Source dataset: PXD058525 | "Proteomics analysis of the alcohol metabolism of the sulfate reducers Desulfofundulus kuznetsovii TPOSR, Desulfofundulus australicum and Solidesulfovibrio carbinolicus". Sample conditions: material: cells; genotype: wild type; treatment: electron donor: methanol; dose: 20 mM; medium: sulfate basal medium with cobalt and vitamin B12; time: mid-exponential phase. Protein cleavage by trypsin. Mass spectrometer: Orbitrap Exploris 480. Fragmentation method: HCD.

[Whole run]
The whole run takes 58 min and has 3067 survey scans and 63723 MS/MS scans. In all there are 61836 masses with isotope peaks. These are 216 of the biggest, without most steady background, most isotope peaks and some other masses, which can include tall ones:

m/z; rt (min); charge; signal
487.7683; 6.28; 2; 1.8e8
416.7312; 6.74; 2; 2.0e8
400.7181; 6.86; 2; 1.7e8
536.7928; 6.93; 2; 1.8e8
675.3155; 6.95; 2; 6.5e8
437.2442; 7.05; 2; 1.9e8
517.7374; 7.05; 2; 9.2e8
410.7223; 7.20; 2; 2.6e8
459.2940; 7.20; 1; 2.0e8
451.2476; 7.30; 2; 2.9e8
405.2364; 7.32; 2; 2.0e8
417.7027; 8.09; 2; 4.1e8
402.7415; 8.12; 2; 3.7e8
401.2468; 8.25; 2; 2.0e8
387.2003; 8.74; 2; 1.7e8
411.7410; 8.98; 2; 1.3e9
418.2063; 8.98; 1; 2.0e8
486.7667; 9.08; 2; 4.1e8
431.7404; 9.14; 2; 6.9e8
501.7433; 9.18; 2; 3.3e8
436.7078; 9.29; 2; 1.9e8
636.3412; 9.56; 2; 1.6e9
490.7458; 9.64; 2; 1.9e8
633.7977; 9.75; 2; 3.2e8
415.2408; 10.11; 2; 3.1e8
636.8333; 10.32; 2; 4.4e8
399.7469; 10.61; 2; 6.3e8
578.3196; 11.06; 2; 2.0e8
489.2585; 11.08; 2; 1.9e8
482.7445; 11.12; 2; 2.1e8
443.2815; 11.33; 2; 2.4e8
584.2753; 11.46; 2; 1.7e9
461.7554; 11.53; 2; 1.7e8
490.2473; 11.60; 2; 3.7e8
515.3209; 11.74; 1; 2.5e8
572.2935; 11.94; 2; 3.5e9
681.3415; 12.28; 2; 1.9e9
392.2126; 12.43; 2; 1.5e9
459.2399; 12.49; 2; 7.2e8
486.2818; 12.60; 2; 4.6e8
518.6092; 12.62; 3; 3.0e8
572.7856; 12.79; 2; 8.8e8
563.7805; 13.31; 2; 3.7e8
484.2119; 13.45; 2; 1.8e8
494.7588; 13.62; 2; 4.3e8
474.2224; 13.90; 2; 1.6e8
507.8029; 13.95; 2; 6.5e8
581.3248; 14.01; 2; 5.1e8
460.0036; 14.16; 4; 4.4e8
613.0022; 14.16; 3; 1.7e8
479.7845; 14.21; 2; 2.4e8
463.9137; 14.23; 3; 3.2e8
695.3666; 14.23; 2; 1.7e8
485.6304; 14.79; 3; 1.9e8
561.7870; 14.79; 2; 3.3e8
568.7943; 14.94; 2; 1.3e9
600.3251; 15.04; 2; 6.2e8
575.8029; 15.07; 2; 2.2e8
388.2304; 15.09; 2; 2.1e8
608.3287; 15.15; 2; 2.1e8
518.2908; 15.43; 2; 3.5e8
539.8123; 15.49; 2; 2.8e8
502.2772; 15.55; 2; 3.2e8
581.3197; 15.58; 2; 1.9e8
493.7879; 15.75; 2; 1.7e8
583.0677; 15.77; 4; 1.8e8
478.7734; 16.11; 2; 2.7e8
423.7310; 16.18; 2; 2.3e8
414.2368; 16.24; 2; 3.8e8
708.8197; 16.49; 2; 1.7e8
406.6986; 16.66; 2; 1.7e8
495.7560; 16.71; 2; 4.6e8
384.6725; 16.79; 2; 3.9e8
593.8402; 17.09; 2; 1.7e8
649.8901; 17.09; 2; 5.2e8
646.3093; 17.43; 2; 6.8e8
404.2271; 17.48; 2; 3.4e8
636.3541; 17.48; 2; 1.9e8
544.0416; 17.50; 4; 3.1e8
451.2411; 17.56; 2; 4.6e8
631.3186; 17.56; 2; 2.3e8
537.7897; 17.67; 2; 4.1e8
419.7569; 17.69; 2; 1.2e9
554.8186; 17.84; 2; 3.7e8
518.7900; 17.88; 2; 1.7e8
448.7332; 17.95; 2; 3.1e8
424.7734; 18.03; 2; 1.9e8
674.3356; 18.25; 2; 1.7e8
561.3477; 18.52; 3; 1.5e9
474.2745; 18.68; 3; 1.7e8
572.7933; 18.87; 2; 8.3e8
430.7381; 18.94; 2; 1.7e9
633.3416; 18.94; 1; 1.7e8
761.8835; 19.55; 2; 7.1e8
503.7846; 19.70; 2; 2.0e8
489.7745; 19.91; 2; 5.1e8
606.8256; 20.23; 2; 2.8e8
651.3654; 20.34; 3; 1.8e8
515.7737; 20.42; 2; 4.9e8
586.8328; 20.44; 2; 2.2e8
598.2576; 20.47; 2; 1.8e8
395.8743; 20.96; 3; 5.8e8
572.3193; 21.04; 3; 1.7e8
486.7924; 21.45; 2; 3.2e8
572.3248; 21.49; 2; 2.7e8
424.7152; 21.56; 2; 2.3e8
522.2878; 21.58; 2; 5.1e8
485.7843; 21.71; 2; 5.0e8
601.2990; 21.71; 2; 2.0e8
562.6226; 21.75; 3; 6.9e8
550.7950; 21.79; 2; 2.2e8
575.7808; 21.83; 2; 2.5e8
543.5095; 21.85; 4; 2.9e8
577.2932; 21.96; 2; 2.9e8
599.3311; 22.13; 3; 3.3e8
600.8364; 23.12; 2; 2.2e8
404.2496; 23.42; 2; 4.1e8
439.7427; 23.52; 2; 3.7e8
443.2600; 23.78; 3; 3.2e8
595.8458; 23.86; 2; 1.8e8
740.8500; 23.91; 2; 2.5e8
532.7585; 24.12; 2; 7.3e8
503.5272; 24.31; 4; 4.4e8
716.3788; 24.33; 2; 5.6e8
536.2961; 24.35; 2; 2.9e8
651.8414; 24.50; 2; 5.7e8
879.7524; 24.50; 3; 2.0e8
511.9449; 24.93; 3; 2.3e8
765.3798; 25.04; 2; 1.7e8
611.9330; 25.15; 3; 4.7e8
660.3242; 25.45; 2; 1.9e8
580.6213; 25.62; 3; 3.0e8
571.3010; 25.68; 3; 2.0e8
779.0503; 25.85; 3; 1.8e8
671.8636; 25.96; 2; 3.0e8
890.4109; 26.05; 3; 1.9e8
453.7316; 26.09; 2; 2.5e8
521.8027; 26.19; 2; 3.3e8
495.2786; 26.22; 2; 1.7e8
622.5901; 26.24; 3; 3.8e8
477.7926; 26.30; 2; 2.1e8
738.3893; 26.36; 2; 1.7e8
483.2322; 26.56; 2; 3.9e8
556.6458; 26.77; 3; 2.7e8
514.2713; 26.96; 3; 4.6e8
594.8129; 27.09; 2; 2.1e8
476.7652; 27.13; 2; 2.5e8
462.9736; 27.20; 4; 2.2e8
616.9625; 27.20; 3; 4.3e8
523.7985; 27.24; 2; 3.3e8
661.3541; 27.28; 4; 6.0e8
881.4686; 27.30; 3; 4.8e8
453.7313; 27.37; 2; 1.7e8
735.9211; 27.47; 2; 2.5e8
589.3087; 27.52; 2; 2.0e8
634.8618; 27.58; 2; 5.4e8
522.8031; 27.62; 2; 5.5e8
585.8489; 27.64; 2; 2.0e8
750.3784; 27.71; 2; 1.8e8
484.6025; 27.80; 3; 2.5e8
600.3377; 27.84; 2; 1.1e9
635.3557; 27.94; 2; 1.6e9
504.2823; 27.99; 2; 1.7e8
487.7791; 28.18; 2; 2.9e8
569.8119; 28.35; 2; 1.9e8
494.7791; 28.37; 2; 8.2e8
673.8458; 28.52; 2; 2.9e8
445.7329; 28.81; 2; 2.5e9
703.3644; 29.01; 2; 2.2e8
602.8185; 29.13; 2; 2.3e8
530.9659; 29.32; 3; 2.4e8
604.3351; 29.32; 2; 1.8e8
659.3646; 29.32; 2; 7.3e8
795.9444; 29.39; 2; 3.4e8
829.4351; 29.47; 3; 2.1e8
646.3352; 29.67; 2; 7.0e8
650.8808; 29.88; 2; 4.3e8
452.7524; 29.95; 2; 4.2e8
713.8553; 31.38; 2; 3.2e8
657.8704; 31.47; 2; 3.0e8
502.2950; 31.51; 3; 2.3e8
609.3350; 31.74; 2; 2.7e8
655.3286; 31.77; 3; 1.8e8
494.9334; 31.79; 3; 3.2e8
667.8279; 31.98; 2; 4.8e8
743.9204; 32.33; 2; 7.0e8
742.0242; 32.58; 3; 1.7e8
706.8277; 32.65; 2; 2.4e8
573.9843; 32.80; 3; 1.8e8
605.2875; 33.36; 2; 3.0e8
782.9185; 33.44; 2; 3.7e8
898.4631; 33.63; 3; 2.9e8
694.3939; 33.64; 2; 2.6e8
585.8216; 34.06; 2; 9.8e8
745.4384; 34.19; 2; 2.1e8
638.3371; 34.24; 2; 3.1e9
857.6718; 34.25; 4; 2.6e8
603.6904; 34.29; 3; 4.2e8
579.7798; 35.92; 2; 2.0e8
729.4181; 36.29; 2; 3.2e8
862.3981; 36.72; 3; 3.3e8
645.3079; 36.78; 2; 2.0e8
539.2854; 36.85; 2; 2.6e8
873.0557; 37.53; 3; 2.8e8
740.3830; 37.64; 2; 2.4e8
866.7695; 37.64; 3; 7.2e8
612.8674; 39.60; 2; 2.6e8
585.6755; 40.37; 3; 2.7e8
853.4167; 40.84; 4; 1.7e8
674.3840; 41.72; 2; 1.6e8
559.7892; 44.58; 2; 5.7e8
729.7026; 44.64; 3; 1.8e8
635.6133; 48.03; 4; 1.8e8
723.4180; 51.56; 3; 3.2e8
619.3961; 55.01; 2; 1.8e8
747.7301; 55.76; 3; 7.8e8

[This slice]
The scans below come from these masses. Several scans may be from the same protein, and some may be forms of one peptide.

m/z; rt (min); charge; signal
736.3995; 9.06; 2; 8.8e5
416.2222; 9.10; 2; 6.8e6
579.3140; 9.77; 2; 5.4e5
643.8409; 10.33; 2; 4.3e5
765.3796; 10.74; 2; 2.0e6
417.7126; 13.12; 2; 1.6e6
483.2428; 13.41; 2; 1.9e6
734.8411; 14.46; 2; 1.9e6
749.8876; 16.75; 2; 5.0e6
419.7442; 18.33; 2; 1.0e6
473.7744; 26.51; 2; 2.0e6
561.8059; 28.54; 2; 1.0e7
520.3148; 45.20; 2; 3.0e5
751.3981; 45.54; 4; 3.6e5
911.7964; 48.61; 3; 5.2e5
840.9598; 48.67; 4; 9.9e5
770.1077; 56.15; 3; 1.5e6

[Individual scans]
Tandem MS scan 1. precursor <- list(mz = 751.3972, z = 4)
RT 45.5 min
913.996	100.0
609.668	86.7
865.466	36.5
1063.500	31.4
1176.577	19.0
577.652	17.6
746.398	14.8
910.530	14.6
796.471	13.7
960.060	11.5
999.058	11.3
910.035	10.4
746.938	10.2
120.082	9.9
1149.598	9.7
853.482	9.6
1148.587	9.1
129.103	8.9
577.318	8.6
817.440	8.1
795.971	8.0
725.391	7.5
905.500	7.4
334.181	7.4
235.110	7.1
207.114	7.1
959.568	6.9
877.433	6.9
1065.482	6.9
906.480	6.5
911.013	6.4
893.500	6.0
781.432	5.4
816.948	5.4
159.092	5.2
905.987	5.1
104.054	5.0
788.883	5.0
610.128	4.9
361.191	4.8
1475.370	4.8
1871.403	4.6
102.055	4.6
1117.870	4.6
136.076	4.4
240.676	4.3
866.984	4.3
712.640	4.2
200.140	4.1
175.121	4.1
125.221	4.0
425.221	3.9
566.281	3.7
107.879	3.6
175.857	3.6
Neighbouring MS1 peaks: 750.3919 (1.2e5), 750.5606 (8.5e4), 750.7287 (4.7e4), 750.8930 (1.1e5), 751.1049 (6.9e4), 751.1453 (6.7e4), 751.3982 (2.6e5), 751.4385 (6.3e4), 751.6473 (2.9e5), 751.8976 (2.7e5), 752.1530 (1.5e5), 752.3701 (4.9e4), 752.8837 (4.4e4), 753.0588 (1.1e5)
Fragment matches: 175.121 y1 +R; 361.191 y3 +GE; 781.432 y13 2+; 816.948 y14 2+ +A; 865.466 y15 2+ +P; 577.318 y15 3+; 913.996 y16 2+ +P; 609.668 y16 3+; 999.058 y18 2+ +GL; 746.398 b6; 877.433 b7 +M; 1063.500 b9 +EG; 1176.577 b10 +L; 906.480 b16 2+; 905.500 y16-NH3 2+; 1148.587 a10; 102.055 imm(E); 104.054 imm(M); 120.082 imm(F); 577.652 y15 3+ M+1; 1149.598 a10 M+1
Call: LREAFEMEGLPPAIEQVVVTRFEGER
Reliability: 90%
Not ruled out: n/a
Source protein: Chemotaxis protein CheA (C3Y92_01645, A0A4V0YQE4, Solidesulfovibrio carbinolicus)

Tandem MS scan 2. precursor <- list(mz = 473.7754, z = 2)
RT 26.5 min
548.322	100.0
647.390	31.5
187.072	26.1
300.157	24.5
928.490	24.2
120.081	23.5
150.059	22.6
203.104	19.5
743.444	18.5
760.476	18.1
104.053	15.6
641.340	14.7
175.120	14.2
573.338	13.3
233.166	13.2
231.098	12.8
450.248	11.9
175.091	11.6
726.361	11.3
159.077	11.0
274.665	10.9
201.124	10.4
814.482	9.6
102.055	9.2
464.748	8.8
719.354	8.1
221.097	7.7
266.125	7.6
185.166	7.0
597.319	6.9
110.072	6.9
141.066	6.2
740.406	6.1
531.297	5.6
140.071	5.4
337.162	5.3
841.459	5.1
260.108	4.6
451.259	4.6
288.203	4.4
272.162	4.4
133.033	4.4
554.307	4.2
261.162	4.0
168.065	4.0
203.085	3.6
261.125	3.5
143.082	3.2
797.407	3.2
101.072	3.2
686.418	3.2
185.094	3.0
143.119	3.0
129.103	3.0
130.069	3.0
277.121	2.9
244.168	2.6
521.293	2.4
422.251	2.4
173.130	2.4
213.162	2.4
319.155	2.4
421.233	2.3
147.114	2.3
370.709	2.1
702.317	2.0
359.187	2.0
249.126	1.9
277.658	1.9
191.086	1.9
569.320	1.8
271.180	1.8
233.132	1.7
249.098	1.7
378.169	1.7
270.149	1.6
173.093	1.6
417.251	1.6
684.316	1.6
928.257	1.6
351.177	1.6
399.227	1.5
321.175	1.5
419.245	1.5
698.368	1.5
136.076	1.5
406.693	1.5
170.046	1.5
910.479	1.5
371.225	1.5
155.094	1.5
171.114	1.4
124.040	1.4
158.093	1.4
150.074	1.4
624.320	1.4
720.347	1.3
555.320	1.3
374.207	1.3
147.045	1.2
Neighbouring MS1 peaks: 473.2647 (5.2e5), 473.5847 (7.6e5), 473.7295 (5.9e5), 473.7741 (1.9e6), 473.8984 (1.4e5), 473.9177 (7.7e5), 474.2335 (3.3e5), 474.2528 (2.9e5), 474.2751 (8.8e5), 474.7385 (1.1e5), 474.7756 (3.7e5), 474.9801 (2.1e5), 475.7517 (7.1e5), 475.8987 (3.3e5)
Fragment matches: 175.120 y1 +R; 288.203 y2 +I; 548.322 y4 +PY; 274.665 y4 2+; 647.390 y5 +V; 760.476 y6 +I; 187.072 b2 +GE; 300.157 b3 +I; 399.227 b4 +V; 158.093 y1-NH3; 271.180 y2-NH3; 531.297 y4-NH3; 743.444 y6-NH3; 159.077 a2; 272.162 a3; 185.166 internal IV-CO; 213.162 internal IV; 233.132 internal PY-CO; 261.125 internal PY; 374.207 internal PYI; 102.055 imm(E); 136.076 imm(Y)
Call: GEIVPYIR
Reliability: 99%
Not ruled out: n/a
Source protein: Chemotaxis protein CheA (C3Y92_01645, A0A4V0YQE4, Solidesulfovibrio carbinolicus)
Likely also present: TEFISTVSHELR [z=3] - 231.098 b2; 378.169 b3; 417.251 y3; 554.307 y4; 641.340 y5; 740.406 y6; 841.459 y7; 928.490 y8

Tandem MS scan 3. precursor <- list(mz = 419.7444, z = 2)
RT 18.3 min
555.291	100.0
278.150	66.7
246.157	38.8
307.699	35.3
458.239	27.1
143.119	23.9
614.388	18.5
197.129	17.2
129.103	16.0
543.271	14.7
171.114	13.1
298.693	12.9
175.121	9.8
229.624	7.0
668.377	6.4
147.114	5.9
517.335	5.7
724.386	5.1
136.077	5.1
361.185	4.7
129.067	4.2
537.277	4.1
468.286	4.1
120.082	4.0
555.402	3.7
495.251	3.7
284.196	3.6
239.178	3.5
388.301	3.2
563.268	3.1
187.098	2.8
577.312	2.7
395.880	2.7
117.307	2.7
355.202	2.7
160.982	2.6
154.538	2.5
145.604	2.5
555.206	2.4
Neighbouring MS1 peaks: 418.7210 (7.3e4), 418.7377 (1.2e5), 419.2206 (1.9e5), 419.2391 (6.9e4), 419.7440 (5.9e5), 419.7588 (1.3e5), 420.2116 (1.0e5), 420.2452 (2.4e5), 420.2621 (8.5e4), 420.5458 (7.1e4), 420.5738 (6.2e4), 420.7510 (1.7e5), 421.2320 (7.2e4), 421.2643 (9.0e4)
Fragment matches: 175.121 y1 +R; 246.157 y2 +A; 361.185 y3 +D; 458.239 y4 +P; 229.624 y4 2+; 555.291 y5 +P; 278.150 y5 2+; 668.377 y6 +I; 171.114 b2 +GL; 284.196 b3 +I; 537.277 y5-H2O; 143.119 a2
Call: GLIPPDAR
Reliability: 99%
Not ruled out: n/a
Source protein: Chemotaxis protein CheA (C3Y92_01645, A0A4V0YQE4, Solidesulfovibrio carbinolicus)

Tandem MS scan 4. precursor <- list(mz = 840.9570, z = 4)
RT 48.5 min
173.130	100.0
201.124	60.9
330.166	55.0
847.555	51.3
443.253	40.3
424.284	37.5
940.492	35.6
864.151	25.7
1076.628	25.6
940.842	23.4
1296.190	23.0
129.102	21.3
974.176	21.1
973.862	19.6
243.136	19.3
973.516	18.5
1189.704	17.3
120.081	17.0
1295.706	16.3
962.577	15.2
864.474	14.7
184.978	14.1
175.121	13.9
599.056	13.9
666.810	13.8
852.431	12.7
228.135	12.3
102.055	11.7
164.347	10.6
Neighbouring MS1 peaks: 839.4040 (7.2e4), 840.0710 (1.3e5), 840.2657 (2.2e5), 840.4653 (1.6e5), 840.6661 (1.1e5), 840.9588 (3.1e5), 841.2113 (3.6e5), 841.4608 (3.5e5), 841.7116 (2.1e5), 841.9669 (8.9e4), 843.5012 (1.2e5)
Fragment matches: 175.121 y1 +R; 847.555 y7; 424.284 y7 2+; 962.577 y8 +D; 1076.628 y9 +N; 1189.704 y10 +L; 940.492 y25 3+; 973.516 y26 3+ +V; 201.124 b2 +SI; 330.166 b3 +E; 443.253 b4 +L; 173.130 a2; 228.135 internal LN; 243.136 internal IE; 102.055 imm(E)
Call: SIELVTEGGETELDKTVIEQLNDPLVHLLR
Reliability: 90%
Not ruled out: n/a
Source protein: Chemotaxis protein CheA (C3Y92_01645, A0A4V0YQE4, Solidesulfovibrio carbinolicus)

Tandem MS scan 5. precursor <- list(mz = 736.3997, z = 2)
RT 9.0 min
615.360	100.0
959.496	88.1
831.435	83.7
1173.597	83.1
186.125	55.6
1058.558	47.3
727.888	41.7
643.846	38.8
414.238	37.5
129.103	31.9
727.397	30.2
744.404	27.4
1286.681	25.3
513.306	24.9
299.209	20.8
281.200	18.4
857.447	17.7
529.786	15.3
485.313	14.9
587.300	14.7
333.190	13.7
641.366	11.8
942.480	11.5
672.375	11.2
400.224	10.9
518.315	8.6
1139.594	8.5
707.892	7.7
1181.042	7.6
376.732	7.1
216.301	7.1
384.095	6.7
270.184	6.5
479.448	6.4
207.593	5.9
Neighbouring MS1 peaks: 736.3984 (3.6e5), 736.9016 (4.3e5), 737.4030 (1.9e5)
Fragment matches: 333.190 y3 +GTR; 615.360 y6 +PGK; 744.404 y7 +E; 831.435 y8 +S; 959.496 y9 +Q; 1058.558 y10 +V; 529.786 y10 2+; 1173.597 y11 +D; 587.300 y11 2+; 1286.681 y12 +I; 643.846 y12 2+; 707.892 y13 2+ +K; 186.125 b2 +GK; 299.209 b3 +I; 414.238 b4 +D; 513.306 b5 +V; 641.366 b6 +Q; 857.447 b8 +SE; 942.480 y9-NH3; 281.200 b3-H2O; 485.313 a5; 727.397 precursor-H2O 2+; 727.888 precursor-NH3 2+
Call: GKIDVQSEPGKGTR
Reliability: 99%
Not ruled out: n/a
Source protein: Chemotaxis protein CheA (C3Y92_01645, A0A4V0YQE4, Solidesulfovibrio carbinolicus)

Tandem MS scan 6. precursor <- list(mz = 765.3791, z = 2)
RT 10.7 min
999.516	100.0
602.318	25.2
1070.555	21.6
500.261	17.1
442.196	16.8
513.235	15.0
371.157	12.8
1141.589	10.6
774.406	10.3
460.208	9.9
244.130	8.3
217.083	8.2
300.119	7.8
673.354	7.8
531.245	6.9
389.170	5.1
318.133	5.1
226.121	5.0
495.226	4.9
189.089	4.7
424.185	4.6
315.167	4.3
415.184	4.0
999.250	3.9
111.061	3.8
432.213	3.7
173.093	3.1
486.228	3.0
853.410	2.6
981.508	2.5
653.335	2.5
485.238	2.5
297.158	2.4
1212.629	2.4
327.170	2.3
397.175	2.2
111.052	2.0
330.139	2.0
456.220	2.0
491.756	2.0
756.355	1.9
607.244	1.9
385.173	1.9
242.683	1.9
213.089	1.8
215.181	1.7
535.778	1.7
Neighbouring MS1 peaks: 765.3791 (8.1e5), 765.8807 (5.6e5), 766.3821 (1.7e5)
Fragment matches: 602.318 y6; 673.354 y7 +A; 774.406 y8 +T; 999.516 y10 +PQ; 500.261 y10 2+; 1070.555 y11 +A; 535.778 y11 2+; 1141.589 y12 +A; 1212.629 y13 +A; 217.083 b2 +SE; 318.133 b3 +T; 389.170 b4 +A; 460.208 b5 +A; 531.245 b6 +A; 756.355 b8 +PQ; 981.508 y10-H2O; 300.119 b3-H2O; 371.157 b4-H2O; 442.196 b5-H2O; 513.235 b6-H2O; 189.089 a2; 432.213 a5; 173.093 internal TA; 226.121 internal PQ; 244.130 internal TAA; 297.158 internal APQ; 315.167 internal TAAA; 327.170 internal PQT; 385.173 internal PSAE
Call: SETAAAPQTAPSAEAK
Reliability: 99%
Not ruled out: n/a
Source protein: Chemotaxis protein CheA (C3Y92_01645, A0A4V0YQE4, Solidesulfovibrio carbinolicus)

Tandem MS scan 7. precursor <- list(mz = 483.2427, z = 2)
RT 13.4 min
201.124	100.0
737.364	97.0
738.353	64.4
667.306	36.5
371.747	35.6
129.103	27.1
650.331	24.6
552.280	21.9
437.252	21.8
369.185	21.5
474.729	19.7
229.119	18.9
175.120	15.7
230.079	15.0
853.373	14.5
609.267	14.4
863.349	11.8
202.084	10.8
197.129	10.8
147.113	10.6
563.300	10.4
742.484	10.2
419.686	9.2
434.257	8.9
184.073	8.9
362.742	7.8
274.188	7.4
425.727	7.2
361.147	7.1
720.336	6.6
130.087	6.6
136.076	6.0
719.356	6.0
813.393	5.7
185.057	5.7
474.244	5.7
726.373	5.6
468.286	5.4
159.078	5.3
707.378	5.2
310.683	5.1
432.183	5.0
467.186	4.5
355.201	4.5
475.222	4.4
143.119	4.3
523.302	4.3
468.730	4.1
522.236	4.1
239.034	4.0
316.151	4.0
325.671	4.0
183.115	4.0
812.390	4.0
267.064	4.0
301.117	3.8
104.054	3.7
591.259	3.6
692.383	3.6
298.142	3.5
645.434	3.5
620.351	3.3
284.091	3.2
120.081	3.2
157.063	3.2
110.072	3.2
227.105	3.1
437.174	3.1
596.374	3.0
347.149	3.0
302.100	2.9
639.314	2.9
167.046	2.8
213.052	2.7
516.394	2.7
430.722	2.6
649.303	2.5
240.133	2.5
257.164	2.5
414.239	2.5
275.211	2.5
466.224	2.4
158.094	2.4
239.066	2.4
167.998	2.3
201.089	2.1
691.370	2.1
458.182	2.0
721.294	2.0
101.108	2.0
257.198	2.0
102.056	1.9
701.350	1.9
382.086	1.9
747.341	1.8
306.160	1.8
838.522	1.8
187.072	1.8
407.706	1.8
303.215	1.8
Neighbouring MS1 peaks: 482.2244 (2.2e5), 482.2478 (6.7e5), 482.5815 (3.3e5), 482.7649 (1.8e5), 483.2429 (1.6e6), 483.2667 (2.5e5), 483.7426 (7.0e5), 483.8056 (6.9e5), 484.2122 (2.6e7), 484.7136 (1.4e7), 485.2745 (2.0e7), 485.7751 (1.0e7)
Fragment matches: 147.113 y1 +K; 303.215 y2 +R; 434.257 y3 +M; 563.300 y4 +E; 650.331 y5 +S; 325.671 y5 2+; 737.364 y6 +S; 369.185 y6 2+; 425.727 y7 2+ +L; 229.119 b2 +DL; 316.151 b3 +S; 129.103 y1-H2O; 130.087 y1-NH3; 719.356 y6-H2O; 720.336 y6-NH3; 298.142 b3-H2O; 201.124 a2; 474.729 precursor-NH3 2+; 101.108 imm(K); 102.056 imm(E); 104.054 imm(M)
Call: DLSSEMRK
Reliability: 99%
Not ruled out: n/a
Source protein: Chemotaxis protein CheA (C3Y92_01645, A0A4V0YQE4, Solidesulfovibrio carbinolicus)
Likely also present: NDADDYVR [z=2] - 175.120 y1; 230.079 b2; 274.188 y2; 301.117 b3; 437.252 y3; 552.280 y4; 667.306 y5; 853.373 y7

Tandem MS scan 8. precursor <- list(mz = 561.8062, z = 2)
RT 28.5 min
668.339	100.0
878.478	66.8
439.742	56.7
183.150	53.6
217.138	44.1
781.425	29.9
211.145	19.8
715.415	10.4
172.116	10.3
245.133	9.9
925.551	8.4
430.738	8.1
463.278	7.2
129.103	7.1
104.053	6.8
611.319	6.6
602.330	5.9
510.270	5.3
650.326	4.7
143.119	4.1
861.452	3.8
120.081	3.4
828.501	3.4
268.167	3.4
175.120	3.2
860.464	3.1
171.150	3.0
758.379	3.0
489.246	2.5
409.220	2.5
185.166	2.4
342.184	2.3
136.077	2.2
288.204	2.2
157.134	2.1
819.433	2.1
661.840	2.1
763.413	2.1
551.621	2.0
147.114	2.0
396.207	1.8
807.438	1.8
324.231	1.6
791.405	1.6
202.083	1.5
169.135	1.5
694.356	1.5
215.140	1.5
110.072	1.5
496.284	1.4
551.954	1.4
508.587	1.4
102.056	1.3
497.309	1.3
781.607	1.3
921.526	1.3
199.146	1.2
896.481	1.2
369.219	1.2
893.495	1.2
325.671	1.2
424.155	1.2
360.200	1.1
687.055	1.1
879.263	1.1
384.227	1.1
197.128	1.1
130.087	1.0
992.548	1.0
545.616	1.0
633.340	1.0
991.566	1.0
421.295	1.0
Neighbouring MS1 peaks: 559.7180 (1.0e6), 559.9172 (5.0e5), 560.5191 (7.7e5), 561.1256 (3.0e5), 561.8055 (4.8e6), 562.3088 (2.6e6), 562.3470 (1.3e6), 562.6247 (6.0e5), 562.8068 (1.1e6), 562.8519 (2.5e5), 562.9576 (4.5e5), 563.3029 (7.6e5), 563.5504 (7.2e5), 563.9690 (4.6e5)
Fragment matches: 175.120 y1 +R; 409.220 y3 +FS; 510.270 y4 +T; 611.319 y5 +T; 668.339 y6 +G; 781.425 y7 +I; 878.478 y8 +P; 439.742 y8 2+; 991.566 y9 +L; 496.284 y9 2+; 245.133 b2 +ML; 342.184 b3 +P; 861.452 b8; 650.326 y6-H2O; 325.671 y6-H2O 2+; 763.413 y7-H2O; 860.464 y8-H2O; 430.738 y8-H2O 2+; 217.138 a2; 183.150 internal LP-CO; 211.145 internal LP; 268.167 internal PIG; 324.231 internal LPI; 104.053 imm(M); 120.081 imm(F)
Call: MLPIGTTFSR
Reliability: 99%
Not ruled out: n/a
Source protein: Chemotaxis protein CheA (C3Y92_01645, A0A4V0YQE4, Solidesulfovibrio carbinolicus)
Likely also present: VVPLLIEQGR [z=2] - 199.146 b2; 360.200 y3; 489.246 y4; 602.330 y5; 715.415 y6; 828.501 y7; 925.551 y8

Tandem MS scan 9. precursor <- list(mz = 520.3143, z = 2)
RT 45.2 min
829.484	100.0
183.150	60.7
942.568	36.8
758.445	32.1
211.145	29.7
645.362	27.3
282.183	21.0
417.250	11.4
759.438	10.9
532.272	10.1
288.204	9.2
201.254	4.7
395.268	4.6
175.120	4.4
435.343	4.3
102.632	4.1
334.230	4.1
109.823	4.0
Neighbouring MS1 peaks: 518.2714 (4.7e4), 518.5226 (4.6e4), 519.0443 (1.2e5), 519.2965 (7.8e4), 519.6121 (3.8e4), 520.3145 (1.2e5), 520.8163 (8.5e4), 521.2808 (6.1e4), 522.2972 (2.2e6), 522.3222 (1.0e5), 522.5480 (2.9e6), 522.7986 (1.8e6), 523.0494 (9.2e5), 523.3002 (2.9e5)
Fragment matches: 175.120 y1 +R; 288.204 y2 +L; 417.250 y3 +E; 532.272 y4 +D; 645.362 y5 +L; 758.445 y6 +L; 829.484 y7 +A; 942.568 y8 +L; 211.145 b2 +PL; 282.183 b3 +A; 395.268 b4 +L; 183.150 a2
Call: PLALLDELR
Reliability: 99%
Not ruled out: n/a
Source protein: Chemotaxis protein CheA (C3Y92_01645, A0A4V0YQE4, Solidesulfovibrio carbinolicus)

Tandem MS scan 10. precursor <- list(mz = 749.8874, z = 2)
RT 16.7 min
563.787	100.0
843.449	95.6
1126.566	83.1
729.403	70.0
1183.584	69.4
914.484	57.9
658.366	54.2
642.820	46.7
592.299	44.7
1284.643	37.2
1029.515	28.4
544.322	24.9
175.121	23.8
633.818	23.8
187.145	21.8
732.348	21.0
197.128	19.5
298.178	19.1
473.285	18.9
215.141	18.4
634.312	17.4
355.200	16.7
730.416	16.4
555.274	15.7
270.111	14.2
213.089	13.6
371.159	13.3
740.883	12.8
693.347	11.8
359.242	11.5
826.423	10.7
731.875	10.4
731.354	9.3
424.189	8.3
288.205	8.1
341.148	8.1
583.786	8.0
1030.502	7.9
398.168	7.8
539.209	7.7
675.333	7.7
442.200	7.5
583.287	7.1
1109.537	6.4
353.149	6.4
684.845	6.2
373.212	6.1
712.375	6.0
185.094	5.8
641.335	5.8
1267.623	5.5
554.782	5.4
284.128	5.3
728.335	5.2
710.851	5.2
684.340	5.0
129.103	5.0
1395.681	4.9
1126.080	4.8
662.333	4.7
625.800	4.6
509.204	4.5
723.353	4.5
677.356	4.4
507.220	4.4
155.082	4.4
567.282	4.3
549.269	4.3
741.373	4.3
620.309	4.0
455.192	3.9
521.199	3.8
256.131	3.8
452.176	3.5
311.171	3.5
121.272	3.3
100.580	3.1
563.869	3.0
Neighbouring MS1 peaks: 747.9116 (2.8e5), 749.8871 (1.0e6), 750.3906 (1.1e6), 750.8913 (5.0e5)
Fragment matches: 175.121 y1 +R; 288.205 y2 +L; 359.242 y3 +A; 473.285 y4 +N; 544.322 y5 +A; 658.366 y6 +N; 729.403 y7 +A; 843.449 y8 +N; 914.484 y9 +A; 1029.515 y10 +D; 1126.566 y11 +P; 563.787 y11 2+; 1183.584 y12 +G; 592.299 y12 2+; 1284.643 y13 +T; 642.820 y13 2+; 693.347 y14 2+ +T; 215.141 b2 +LT; 373.212 b4 +TG; 641.335 y6-NH3; 712.375 y7-NH3; 826.423 y8-NH3; 1109.537 y11-NH3; 554.782 y11-H2O 2+; 555.274 y11-NH3 2+; 583.287 y12-H2O 2+; 583.786 y12-NH3 2+; 1267.623 y13-NH3; 633.818 y13-H2O 2+; 634.312 y13-NH3 2+; 684.340 y14-H2O 2+; 197.128 b2-H2O; 298.178 b3-H2O; 355.200 b4-H2O; 567.282 b6-H2O; 187.145 a2; 740.883 precursor-H2O 2+; 741.373 precursor-NH3 2+; 155.082 internal GP; 185.094 internal PD-CO; 213.089 internal PD; 256.131 internal TGP; 270.111 internal GPD; 284.128 internal PDA; 341.148 internal GPDA; 371.159 internal TGPD; 398.168 internal PDAN; 684.845 y14-H2O 2+ M+1
Call: LTTGPDANANANALR
Reliability: 99%
Not ruled out: n/a
Source protein: Chemotaxis protein CheA (C3Y92_01645, A0A4V0YQE4, Solidesulfovibrio carbinolicus)

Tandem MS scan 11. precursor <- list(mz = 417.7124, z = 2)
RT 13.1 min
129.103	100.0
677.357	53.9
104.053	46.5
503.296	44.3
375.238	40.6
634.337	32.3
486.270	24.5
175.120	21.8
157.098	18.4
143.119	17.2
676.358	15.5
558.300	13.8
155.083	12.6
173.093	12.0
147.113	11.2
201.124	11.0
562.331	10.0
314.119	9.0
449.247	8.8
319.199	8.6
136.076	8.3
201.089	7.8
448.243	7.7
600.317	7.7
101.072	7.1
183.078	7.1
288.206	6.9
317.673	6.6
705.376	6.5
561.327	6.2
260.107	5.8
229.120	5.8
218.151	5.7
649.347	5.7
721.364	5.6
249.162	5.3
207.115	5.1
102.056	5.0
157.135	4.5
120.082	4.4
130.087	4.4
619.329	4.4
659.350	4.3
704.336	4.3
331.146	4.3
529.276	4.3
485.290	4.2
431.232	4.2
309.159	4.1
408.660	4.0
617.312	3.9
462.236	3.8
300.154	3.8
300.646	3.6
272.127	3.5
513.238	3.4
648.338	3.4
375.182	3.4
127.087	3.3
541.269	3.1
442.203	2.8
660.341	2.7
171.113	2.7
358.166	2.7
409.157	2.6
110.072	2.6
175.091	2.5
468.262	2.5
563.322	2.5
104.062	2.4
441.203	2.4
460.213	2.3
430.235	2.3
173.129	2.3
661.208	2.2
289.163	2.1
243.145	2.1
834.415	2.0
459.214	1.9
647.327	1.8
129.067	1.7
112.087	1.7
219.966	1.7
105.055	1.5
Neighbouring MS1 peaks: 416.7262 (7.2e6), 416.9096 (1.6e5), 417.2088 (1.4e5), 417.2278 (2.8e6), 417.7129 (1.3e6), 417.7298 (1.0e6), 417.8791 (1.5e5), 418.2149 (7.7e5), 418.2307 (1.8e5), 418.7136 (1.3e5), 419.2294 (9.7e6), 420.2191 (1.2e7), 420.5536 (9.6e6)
Fragment matches: 175.120 y1 +R; 288.206 y2 +L; 375.238 y3 +S; 503.296 y4 +Q; 634.337 y5 +M; 317.673 y5 2+; 705.376 y6 +A; 201.089 b2 +EA; 485.290 y4-H2O; 486.270 y4-NH3; 243.145 y4-H2O 2+; 617.312 y5-NH3; 309.159 y5-NH3 2+; 183.078 b2-H2O; 314.119 b3-H2O; 102.056 a1; 173.093 a2; 834.415 precursor; 331.146 internal AMQ; 101.072 imm(Q); 104.053 imm(M); 112.087 imm(R-NH3); 105.055 imm(M) M+1
Call: EAMQSLR
Reliability: 98%
Not ruled out: n/a
Source protein: Chemotaxis protein CheA (C3Y92_01645, A0A4V0YQE4, Solidesulfovibrio carbinolicus)

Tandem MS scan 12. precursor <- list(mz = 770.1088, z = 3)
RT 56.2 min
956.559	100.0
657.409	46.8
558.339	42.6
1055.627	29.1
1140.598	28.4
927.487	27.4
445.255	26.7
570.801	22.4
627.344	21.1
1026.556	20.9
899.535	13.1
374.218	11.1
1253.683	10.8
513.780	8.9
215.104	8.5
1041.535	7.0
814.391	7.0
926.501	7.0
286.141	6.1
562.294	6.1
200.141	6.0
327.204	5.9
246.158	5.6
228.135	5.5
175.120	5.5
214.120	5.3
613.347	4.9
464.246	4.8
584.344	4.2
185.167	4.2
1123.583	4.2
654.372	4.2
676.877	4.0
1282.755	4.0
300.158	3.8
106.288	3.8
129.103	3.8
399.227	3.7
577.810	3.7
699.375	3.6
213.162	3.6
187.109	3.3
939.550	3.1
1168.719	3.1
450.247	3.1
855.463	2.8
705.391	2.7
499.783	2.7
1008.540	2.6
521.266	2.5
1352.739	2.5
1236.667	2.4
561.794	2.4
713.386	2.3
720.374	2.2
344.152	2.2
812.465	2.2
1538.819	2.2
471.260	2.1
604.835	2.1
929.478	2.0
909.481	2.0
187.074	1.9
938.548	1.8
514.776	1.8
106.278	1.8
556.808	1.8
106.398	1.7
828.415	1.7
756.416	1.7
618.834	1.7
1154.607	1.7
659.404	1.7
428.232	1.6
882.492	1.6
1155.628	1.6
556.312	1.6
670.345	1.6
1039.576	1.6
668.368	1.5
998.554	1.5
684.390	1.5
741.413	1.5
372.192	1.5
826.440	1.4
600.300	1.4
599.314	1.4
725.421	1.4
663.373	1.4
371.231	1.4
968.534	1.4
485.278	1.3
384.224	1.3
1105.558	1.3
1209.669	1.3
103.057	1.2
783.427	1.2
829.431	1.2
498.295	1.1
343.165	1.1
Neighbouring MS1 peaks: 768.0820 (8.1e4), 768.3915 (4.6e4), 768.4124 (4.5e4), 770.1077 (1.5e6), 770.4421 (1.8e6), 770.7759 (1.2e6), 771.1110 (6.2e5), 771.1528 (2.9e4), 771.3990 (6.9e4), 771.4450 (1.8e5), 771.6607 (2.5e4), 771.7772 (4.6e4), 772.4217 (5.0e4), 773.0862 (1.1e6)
Fragment matches: 175.120 y1 +R; 246.158 y2 +A; 374.218 y3 +Q; 445.255 y4 +A; 558.339 y5 +I; 657.409 y6 +V; 899.535 y8 +EL; 956.559 y9 +G; 1055.627 y10 +V; 1168.719 y11 +L; 1282.755 y12 +N; 215.104 b2 +VD; 286.141 b3 +A; 343.165 b4 +G; 471.260 b5 +K; 584.344 b6 +L; 699.375 b7 +D; 814.391 b8 +D; 927.487 b9 +L; 464.246 b9 2+; 1026.556 b10 +V; 513.780 b10 2+; 1140.598 b11 +N; 570.801 b11 2+; 1253.683 b12 +L; 627.344 b12 2+; 1352.739 b13 +V; 676.877 b13 2+; 705.391 b14 2+ +G; 1538.819 b15 +E; 428.232 y4-NH3; 938.548 y9-H2O; 909.481 b9-H2O; 1008.540 b10-H2O; 1123.583 b11-NH3; 561.794 b11-H2O 2+; 562.294 b11-NH3 2+; 1236.667 b12-NH3; 618.834 b12-NH3 2+; 668.368 b13-NH3 2+; 187.109 a2; 998.554 a10; 185.167 internal LV-CO; 187.074 internal DA; 200.141 internal NL-CO; 213.162 internal LV; 214.120 internal VN; 228.135 internal NL; 300.158 internal GEL; 327.204 internal LVN; 372.192 internal DAGK; 384.224 internal NLVG; 399.227 internal LVGE
Call: VDAGKLDDLVNLVGELVIAQAR
Reliability: 99%
Not ruled out: n/a
Source protein: Chemotaxis protein CheA (C3Y92_01645, A0A4V0YQE4, Solidesulfovibrio carbinolicus)

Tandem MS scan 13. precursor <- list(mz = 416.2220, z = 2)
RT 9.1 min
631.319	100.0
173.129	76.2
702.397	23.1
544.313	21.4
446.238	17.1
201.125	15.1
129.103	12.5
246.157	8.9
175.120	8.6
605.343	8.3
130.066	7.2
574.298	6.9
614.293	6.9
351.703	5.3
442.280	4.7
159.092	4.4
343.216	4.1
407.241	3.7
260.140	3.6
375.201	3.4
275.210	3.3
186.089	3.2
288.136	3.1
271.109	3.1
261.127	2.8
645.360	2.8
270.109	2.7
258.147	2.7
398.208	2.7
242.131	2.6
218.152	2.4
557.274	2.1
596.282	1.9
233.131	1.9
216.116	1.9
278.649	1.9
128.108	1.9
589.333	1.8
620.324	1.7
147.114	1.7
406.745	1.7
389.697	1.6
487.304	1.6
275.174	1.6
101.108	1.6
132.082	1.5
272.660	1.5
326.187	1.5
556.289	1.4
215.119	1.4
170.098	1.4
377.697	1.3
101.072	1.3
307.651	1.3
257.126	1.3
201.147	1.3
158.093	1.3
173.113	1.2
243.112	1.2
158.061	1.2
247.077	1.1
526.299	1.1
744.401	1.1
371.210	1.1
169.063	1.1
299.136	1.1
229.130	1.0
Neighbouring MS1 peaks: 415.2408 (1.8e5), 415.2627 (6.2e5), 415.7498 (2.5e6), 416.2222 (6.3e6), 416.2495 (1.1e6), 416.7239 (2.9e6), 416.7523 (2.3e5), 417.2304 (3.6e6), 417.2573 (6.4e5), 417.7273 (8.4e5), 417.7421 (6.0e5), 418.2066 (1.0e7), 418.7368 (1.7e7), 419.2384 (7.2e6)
Fragment matches: 175.120 y1 +R; 246.157 y2 +A; 375.201 y3 +E; 446.238 y4 +A; 574.298 y5 +Q; 631.319 y6 +G; 744.401 y7 +L; 201.125 b2 +SL; 258.147 b3 +G; 158.093 y1-NH3; 229.130 y2-NH3; 556.289 y5-H2O; 557.274 y5-NH3; 278.649 y5-H2O 2+; 614.293 y6-NH3; 307.651 y6-NH3 2+; 173.129 a2; 186.089 internal GQ; 257.126 internal GQA; 101.072 imm(Q)
Call: SLGQAEAR
Reliability: 99%
Not ruled out: n/a
Source protein: Chemotaxis protein CheA (C3Y92_01645, A0A4V0YQE4, Solidesulfovibrio carbinolicus)

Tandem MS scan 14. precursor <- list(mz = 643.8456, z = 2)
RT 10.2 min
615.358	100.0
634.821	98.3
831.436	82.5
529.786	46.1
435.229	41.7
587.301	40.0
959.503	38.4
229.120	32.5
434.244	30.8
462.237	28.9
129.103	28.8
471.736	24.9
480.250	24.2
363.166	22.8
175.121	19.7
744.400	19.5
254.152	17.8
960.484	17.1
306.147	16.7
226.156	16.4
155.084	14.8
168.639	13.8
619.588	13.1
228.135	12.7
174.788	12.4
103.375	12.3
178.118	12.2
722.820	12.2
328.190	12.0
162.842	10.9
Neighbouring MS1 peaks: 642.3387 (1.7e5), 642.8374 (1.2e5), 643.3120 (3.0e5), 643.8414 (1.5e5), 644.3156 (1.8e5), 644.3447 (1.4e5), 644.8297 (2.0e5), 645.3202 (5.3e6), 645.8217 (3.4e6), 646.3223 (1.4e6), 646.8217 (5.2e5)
Against scan 5, the neutral mass is about 185.11 Da lighter. The peaks in common include scan 5's y6, y7, y8, y9, y10 2+ and y11 2+. Shifted by that mass: that scan's b5 to 328.190 (b3 here).
Fragment matches: 175.121 y1 +R; 615.358 y6; 744.400 y7 +E; 831.436 y8 +S; 959.503 y9 +Q; 480.250 y9 2+; 529.786 y10 2+ +V; 587.301 y11 2+ +D; 229.120 b2 +ID; 328.190 b3 +V; 471.736 y9-NH3 2+; 155.084 internal PG; 228.135 internal VQ
Call: IDVQSEPGKGTR
Reliability: 99%
Not ruled out: n/a
Source protein: Chemotaxis protein CheA (C3Y92_01645, A0A4V0YQE4, Solidesulfovibrio carbinolicus)

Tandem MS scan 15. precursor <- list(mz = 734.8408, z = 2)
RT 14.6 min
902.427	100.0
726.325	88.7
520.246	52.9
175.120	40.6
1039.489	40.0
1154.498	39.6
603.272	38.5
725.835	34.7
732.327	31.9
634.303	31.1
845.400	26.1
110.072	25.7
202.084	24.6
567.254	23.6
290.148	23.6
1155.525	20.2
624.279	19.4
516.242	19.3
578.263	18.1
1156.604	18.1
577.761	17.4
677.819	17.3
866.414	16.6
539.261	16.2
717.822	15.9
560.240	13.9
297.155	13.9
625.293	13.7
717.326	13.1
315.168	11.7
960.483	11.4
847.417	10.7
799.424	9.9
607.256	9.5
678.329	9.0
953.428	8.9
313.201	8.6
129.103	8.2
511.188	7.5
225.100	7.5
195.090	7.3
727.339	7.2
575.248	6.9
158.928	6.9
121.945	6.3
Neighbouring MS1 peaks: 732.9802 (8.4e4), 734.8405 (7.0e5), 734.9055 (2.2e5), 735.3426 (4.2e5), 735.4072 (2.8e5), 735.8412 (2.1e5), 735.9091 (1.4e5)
Fragment matches: 175.120 y1 +R; 290.148 y2 +D; 516.242 y4 +PE; 603.272 y5 +S; 732.327 y6 +E; 845.400 y7 +I; 902.427 y8 +G; 1039.489 y9 +H; 520.246 y9 2+; 1154.498 y10 +D; 577.761 y10 2+; 634.303 y11 2+ +I; 677.819 y12 2+ +S; 202.084 b2 +NS; 315.168 b3 +I; 567.254 b5 +DH; 624.279 b6 +G; 866.414 b8 +IE; 953.428 b9 +S; 625.293 y11-H2O 2+; 297.155 b3-H2O; 607.256 b6-NH3; 539.261 a5; 725.835 precursor-H2O 2+; 726.325 precursor-NH3 2+; 195.090 internal HG; 110.072 imm(H); 578.263 y10 2+ M+1
Call: NSIDHGIESPEDR
Reliability: 99%
Not ruled out: n/a
Source protein: Chemotaxis protein CheA (C3Y92_01645, A0A4V0YQE4, Solidesulfovibrio carbinolicus)

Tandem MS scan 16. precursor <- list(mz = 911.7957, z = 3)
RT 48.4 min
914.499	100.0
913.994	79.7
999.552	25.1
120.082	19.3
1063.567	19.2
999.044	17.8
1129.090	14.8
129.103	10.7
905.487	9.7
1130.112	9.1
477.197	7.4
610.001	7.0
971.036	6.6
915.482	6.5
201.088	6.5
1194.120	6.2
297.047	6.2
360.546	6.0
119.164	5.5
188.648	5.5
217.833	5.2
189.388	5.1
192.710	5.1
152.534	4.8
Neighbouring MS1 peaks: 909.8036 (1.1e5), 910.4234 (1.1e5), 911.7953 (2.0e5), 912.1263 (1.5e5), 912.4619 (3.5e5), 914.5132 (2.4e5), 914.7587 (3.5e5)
Relative to scan 1, the neutral mass is about 269.19 Da lighter. Recurring here: that scan's y16 2+ and y18 2+. Shifted by that mass: scan 1's b6 to 477.197 (b4 here).
Fragment matches: 913.994 y16 2+; 999.044 y18 2+ +GL; 1063.567 y19 2+ +E; 1129.090 y20 2+ +M; 201.088 b2 +EA; 477.197 b4 +FE; 905.487 y16-NH3 2+; 120.082 imm(F); 914.499 y16 2+ M+1; 999.552 y18 2+ M+1
Call: EAFEMEGLPPAIEQVVVTRFEGER
Reliability: 60%
Not ruled out: n/a
Source protein: Chemotaxis protein CheA (C3Y92_01645, A0A4V0YQE4, Solidesulfovibrio carbinolicus), if the peptide is right

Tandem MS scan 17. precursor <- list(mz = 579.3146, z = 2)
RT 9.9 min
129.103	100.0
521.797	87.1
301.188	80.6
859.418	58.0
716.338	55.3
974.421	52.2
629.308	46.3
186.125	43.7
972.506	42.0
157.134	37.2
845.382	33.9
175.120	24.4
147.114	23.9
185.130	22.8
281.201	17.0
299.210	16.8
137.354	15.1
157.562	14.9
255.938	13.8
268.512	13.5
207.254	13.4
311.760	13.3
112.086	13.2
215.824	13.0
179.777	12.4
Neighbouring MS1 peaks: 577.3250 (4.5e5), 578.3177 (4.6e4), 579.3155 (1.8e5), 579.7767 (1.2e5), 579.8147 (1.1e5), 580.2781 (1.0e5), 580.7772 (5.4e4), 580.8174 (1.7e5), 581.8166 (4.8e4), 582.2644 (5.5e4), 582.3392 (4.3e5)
Against scan 5, the neutral mass is about 314.17 Da lighter. The peaks in common include scan 5's b2 and b3. Moved by the same mass: that scan's y6 to 301.188 (y3 here), y11 to 859.418 (y8 here), y12 to 972.506 (y9 here).
Fragment matches: 147.114 y1 +K; 301.188 y3 +PG; 859.418 y8; 972.506 y9 +I; 186.125 b2 +GK; 299.210 b3 +I; 129.103 y1-H2O; 281.201 b3-H2O
Call: GKIDVQSEPGK
Reliability: 90%
Not ruled out: n/a
Source protein: Chemotaxis protein CheA (C3Y92_01645, A0A4V0YQE4, Solidesulfovibrio carbinolicus)
Likely also present: ALEESPDNQR [z=2] - 175.120 y1; 185.130 b2; 629.308 y5; 716.338 y6; 845.382 y7; 974.421 y8

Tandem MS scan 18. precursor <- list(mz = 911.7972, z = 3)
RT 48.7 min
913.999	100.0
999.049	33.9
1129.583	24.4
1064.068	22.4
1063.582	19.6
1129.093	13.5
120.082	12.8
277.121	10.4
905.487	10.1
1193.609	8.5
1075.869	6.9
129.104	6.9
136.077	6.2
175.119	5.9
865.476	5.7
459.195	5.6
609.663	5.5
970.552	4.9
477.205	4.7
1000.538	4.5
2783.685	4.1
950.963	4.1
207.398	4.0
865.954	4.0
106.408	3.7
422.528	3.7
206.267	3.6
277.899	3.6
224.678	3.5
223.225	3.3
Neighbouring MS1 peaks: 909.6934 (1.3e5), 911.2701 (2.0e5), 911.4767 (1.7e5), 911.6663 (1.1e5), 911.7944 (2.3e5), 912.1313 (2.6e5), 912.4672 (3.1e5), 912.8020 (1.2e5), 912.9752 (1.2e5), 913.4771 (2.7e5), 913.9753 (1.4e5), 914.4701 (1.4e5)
Relative to scan 1, this peptide measures about 269.19 Da lighter. Recurring here: that scan's y1, y15 2+, y16 2+ and y18 2+. Shifted by that mass: that scan's b6 to 477.205 (b4 here).
Fragment matches: 175.119 y1 +R; 865.476 y15 2+; 913.999 y16 2+ +P; 970.552 y17 2+ +L; 999.049 y18 2+ +G; 1063.582 y19 2+ +E; 1129.093 y20 2+ +M; 1193.609 y21 2+ +E; 477.205 b4; 905.487 y16-NH3 2+; 459.195 b4-H2O; 277.121 internal FE; 120.082 imm(F)
Call: EAFEMEGLPPAIEQVVVTRFEGER
Reliability: 90%
Not ruled out: n/a
Source protein: Chemotaxis protein CheA (C3Y92_01645, A0A4V0YQE4, Solidesulfovibrio carbinolicus)

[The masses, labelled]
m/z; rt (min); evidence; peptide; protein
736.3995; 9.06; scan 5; GKIDVQSEPGKGTR; Chemotaxis protein CheA (A0A4V0YQE4)
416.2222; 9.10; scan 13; SLGQAEAR; Chemotaxis protein CheA (A0A4V0YQE4)
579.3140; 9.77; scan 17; GKIDVQSEPGK; Chemotaxis protein CheA (A0A4V0YQE4)
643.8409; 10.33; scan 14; IDVQSEPGKGTR; Chemotaxis protein CheA (A0A4V0YQE4)
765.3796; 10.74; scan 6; SETAAAPQTAPSAEAK; Chemotaxis protein CheA (A0A4V0YQE4)
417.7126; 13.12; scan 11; EAMQSLR; Chemotaxis protein CheA (A0A4V0YQE4)
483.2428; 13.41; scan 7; DLSSEMRK; Chemotaxis protein CheA (A0A4V0YQE4)
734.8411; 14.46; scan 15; NSIDHGIESPEDR; Chemotaxis protein CheA (A0A4V0YQE4)
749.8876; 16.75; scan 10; LTTGPDANANANALR; Chemotaxis protein CheA (A0A4V0YQE4)
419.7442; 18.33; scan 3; GLIPPDAR; Chemotaxis protein CheA (A0A4V0YQE4)
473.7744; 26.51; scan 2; GEIVPYIR; Chemotaxis protein CheA (A0A4V0YQE4)
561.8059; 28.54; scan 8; MLPIGTTFSR; Chemotaxis protein CheA (A0A4V0YQE4)
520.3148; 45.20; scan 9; PLALLDELR; Chemotaxis protein CheA (A0A4V0YQE4)
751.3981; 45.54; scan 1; LREAFEMEGLPPAIEQVVVTRFEGER; Chemotaxis protein CheA (A0A4V0YQE4)
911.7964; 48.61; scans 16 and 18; EAFEMEGLPPAIEQVVVTRFEGER; Chemotaxis protein CheA (A0A4V0YQE4)
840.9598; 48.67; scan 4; SIELVTEGGETELDKTVIEQLNDPLVHLLR; Chemotaxis protein CheA (A0A4V0YQE4)
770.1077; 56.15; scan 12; VDAGKLDDLVNLVGELVIAQAR; Chemotaxis protein CheA (A0A4V0YQE4)

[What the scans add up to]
- Scans 1, 2, 3, 4, 5, 6, 7, 8, 9, 10, 11, 12, 13, 14, 15, 17 and 18: 17 peptides of Chemotaxis protein CheA (C3Y92_01645, A0A4V0YQE4, Solidesulfovibrio carbinolicus). These scans cover residues 185-201, 226-240, 308-323, 332-360, 396-405, 412-462, 508-515, 558-571 and 626-659 of its 717 residues. Scan 16 may belong here too.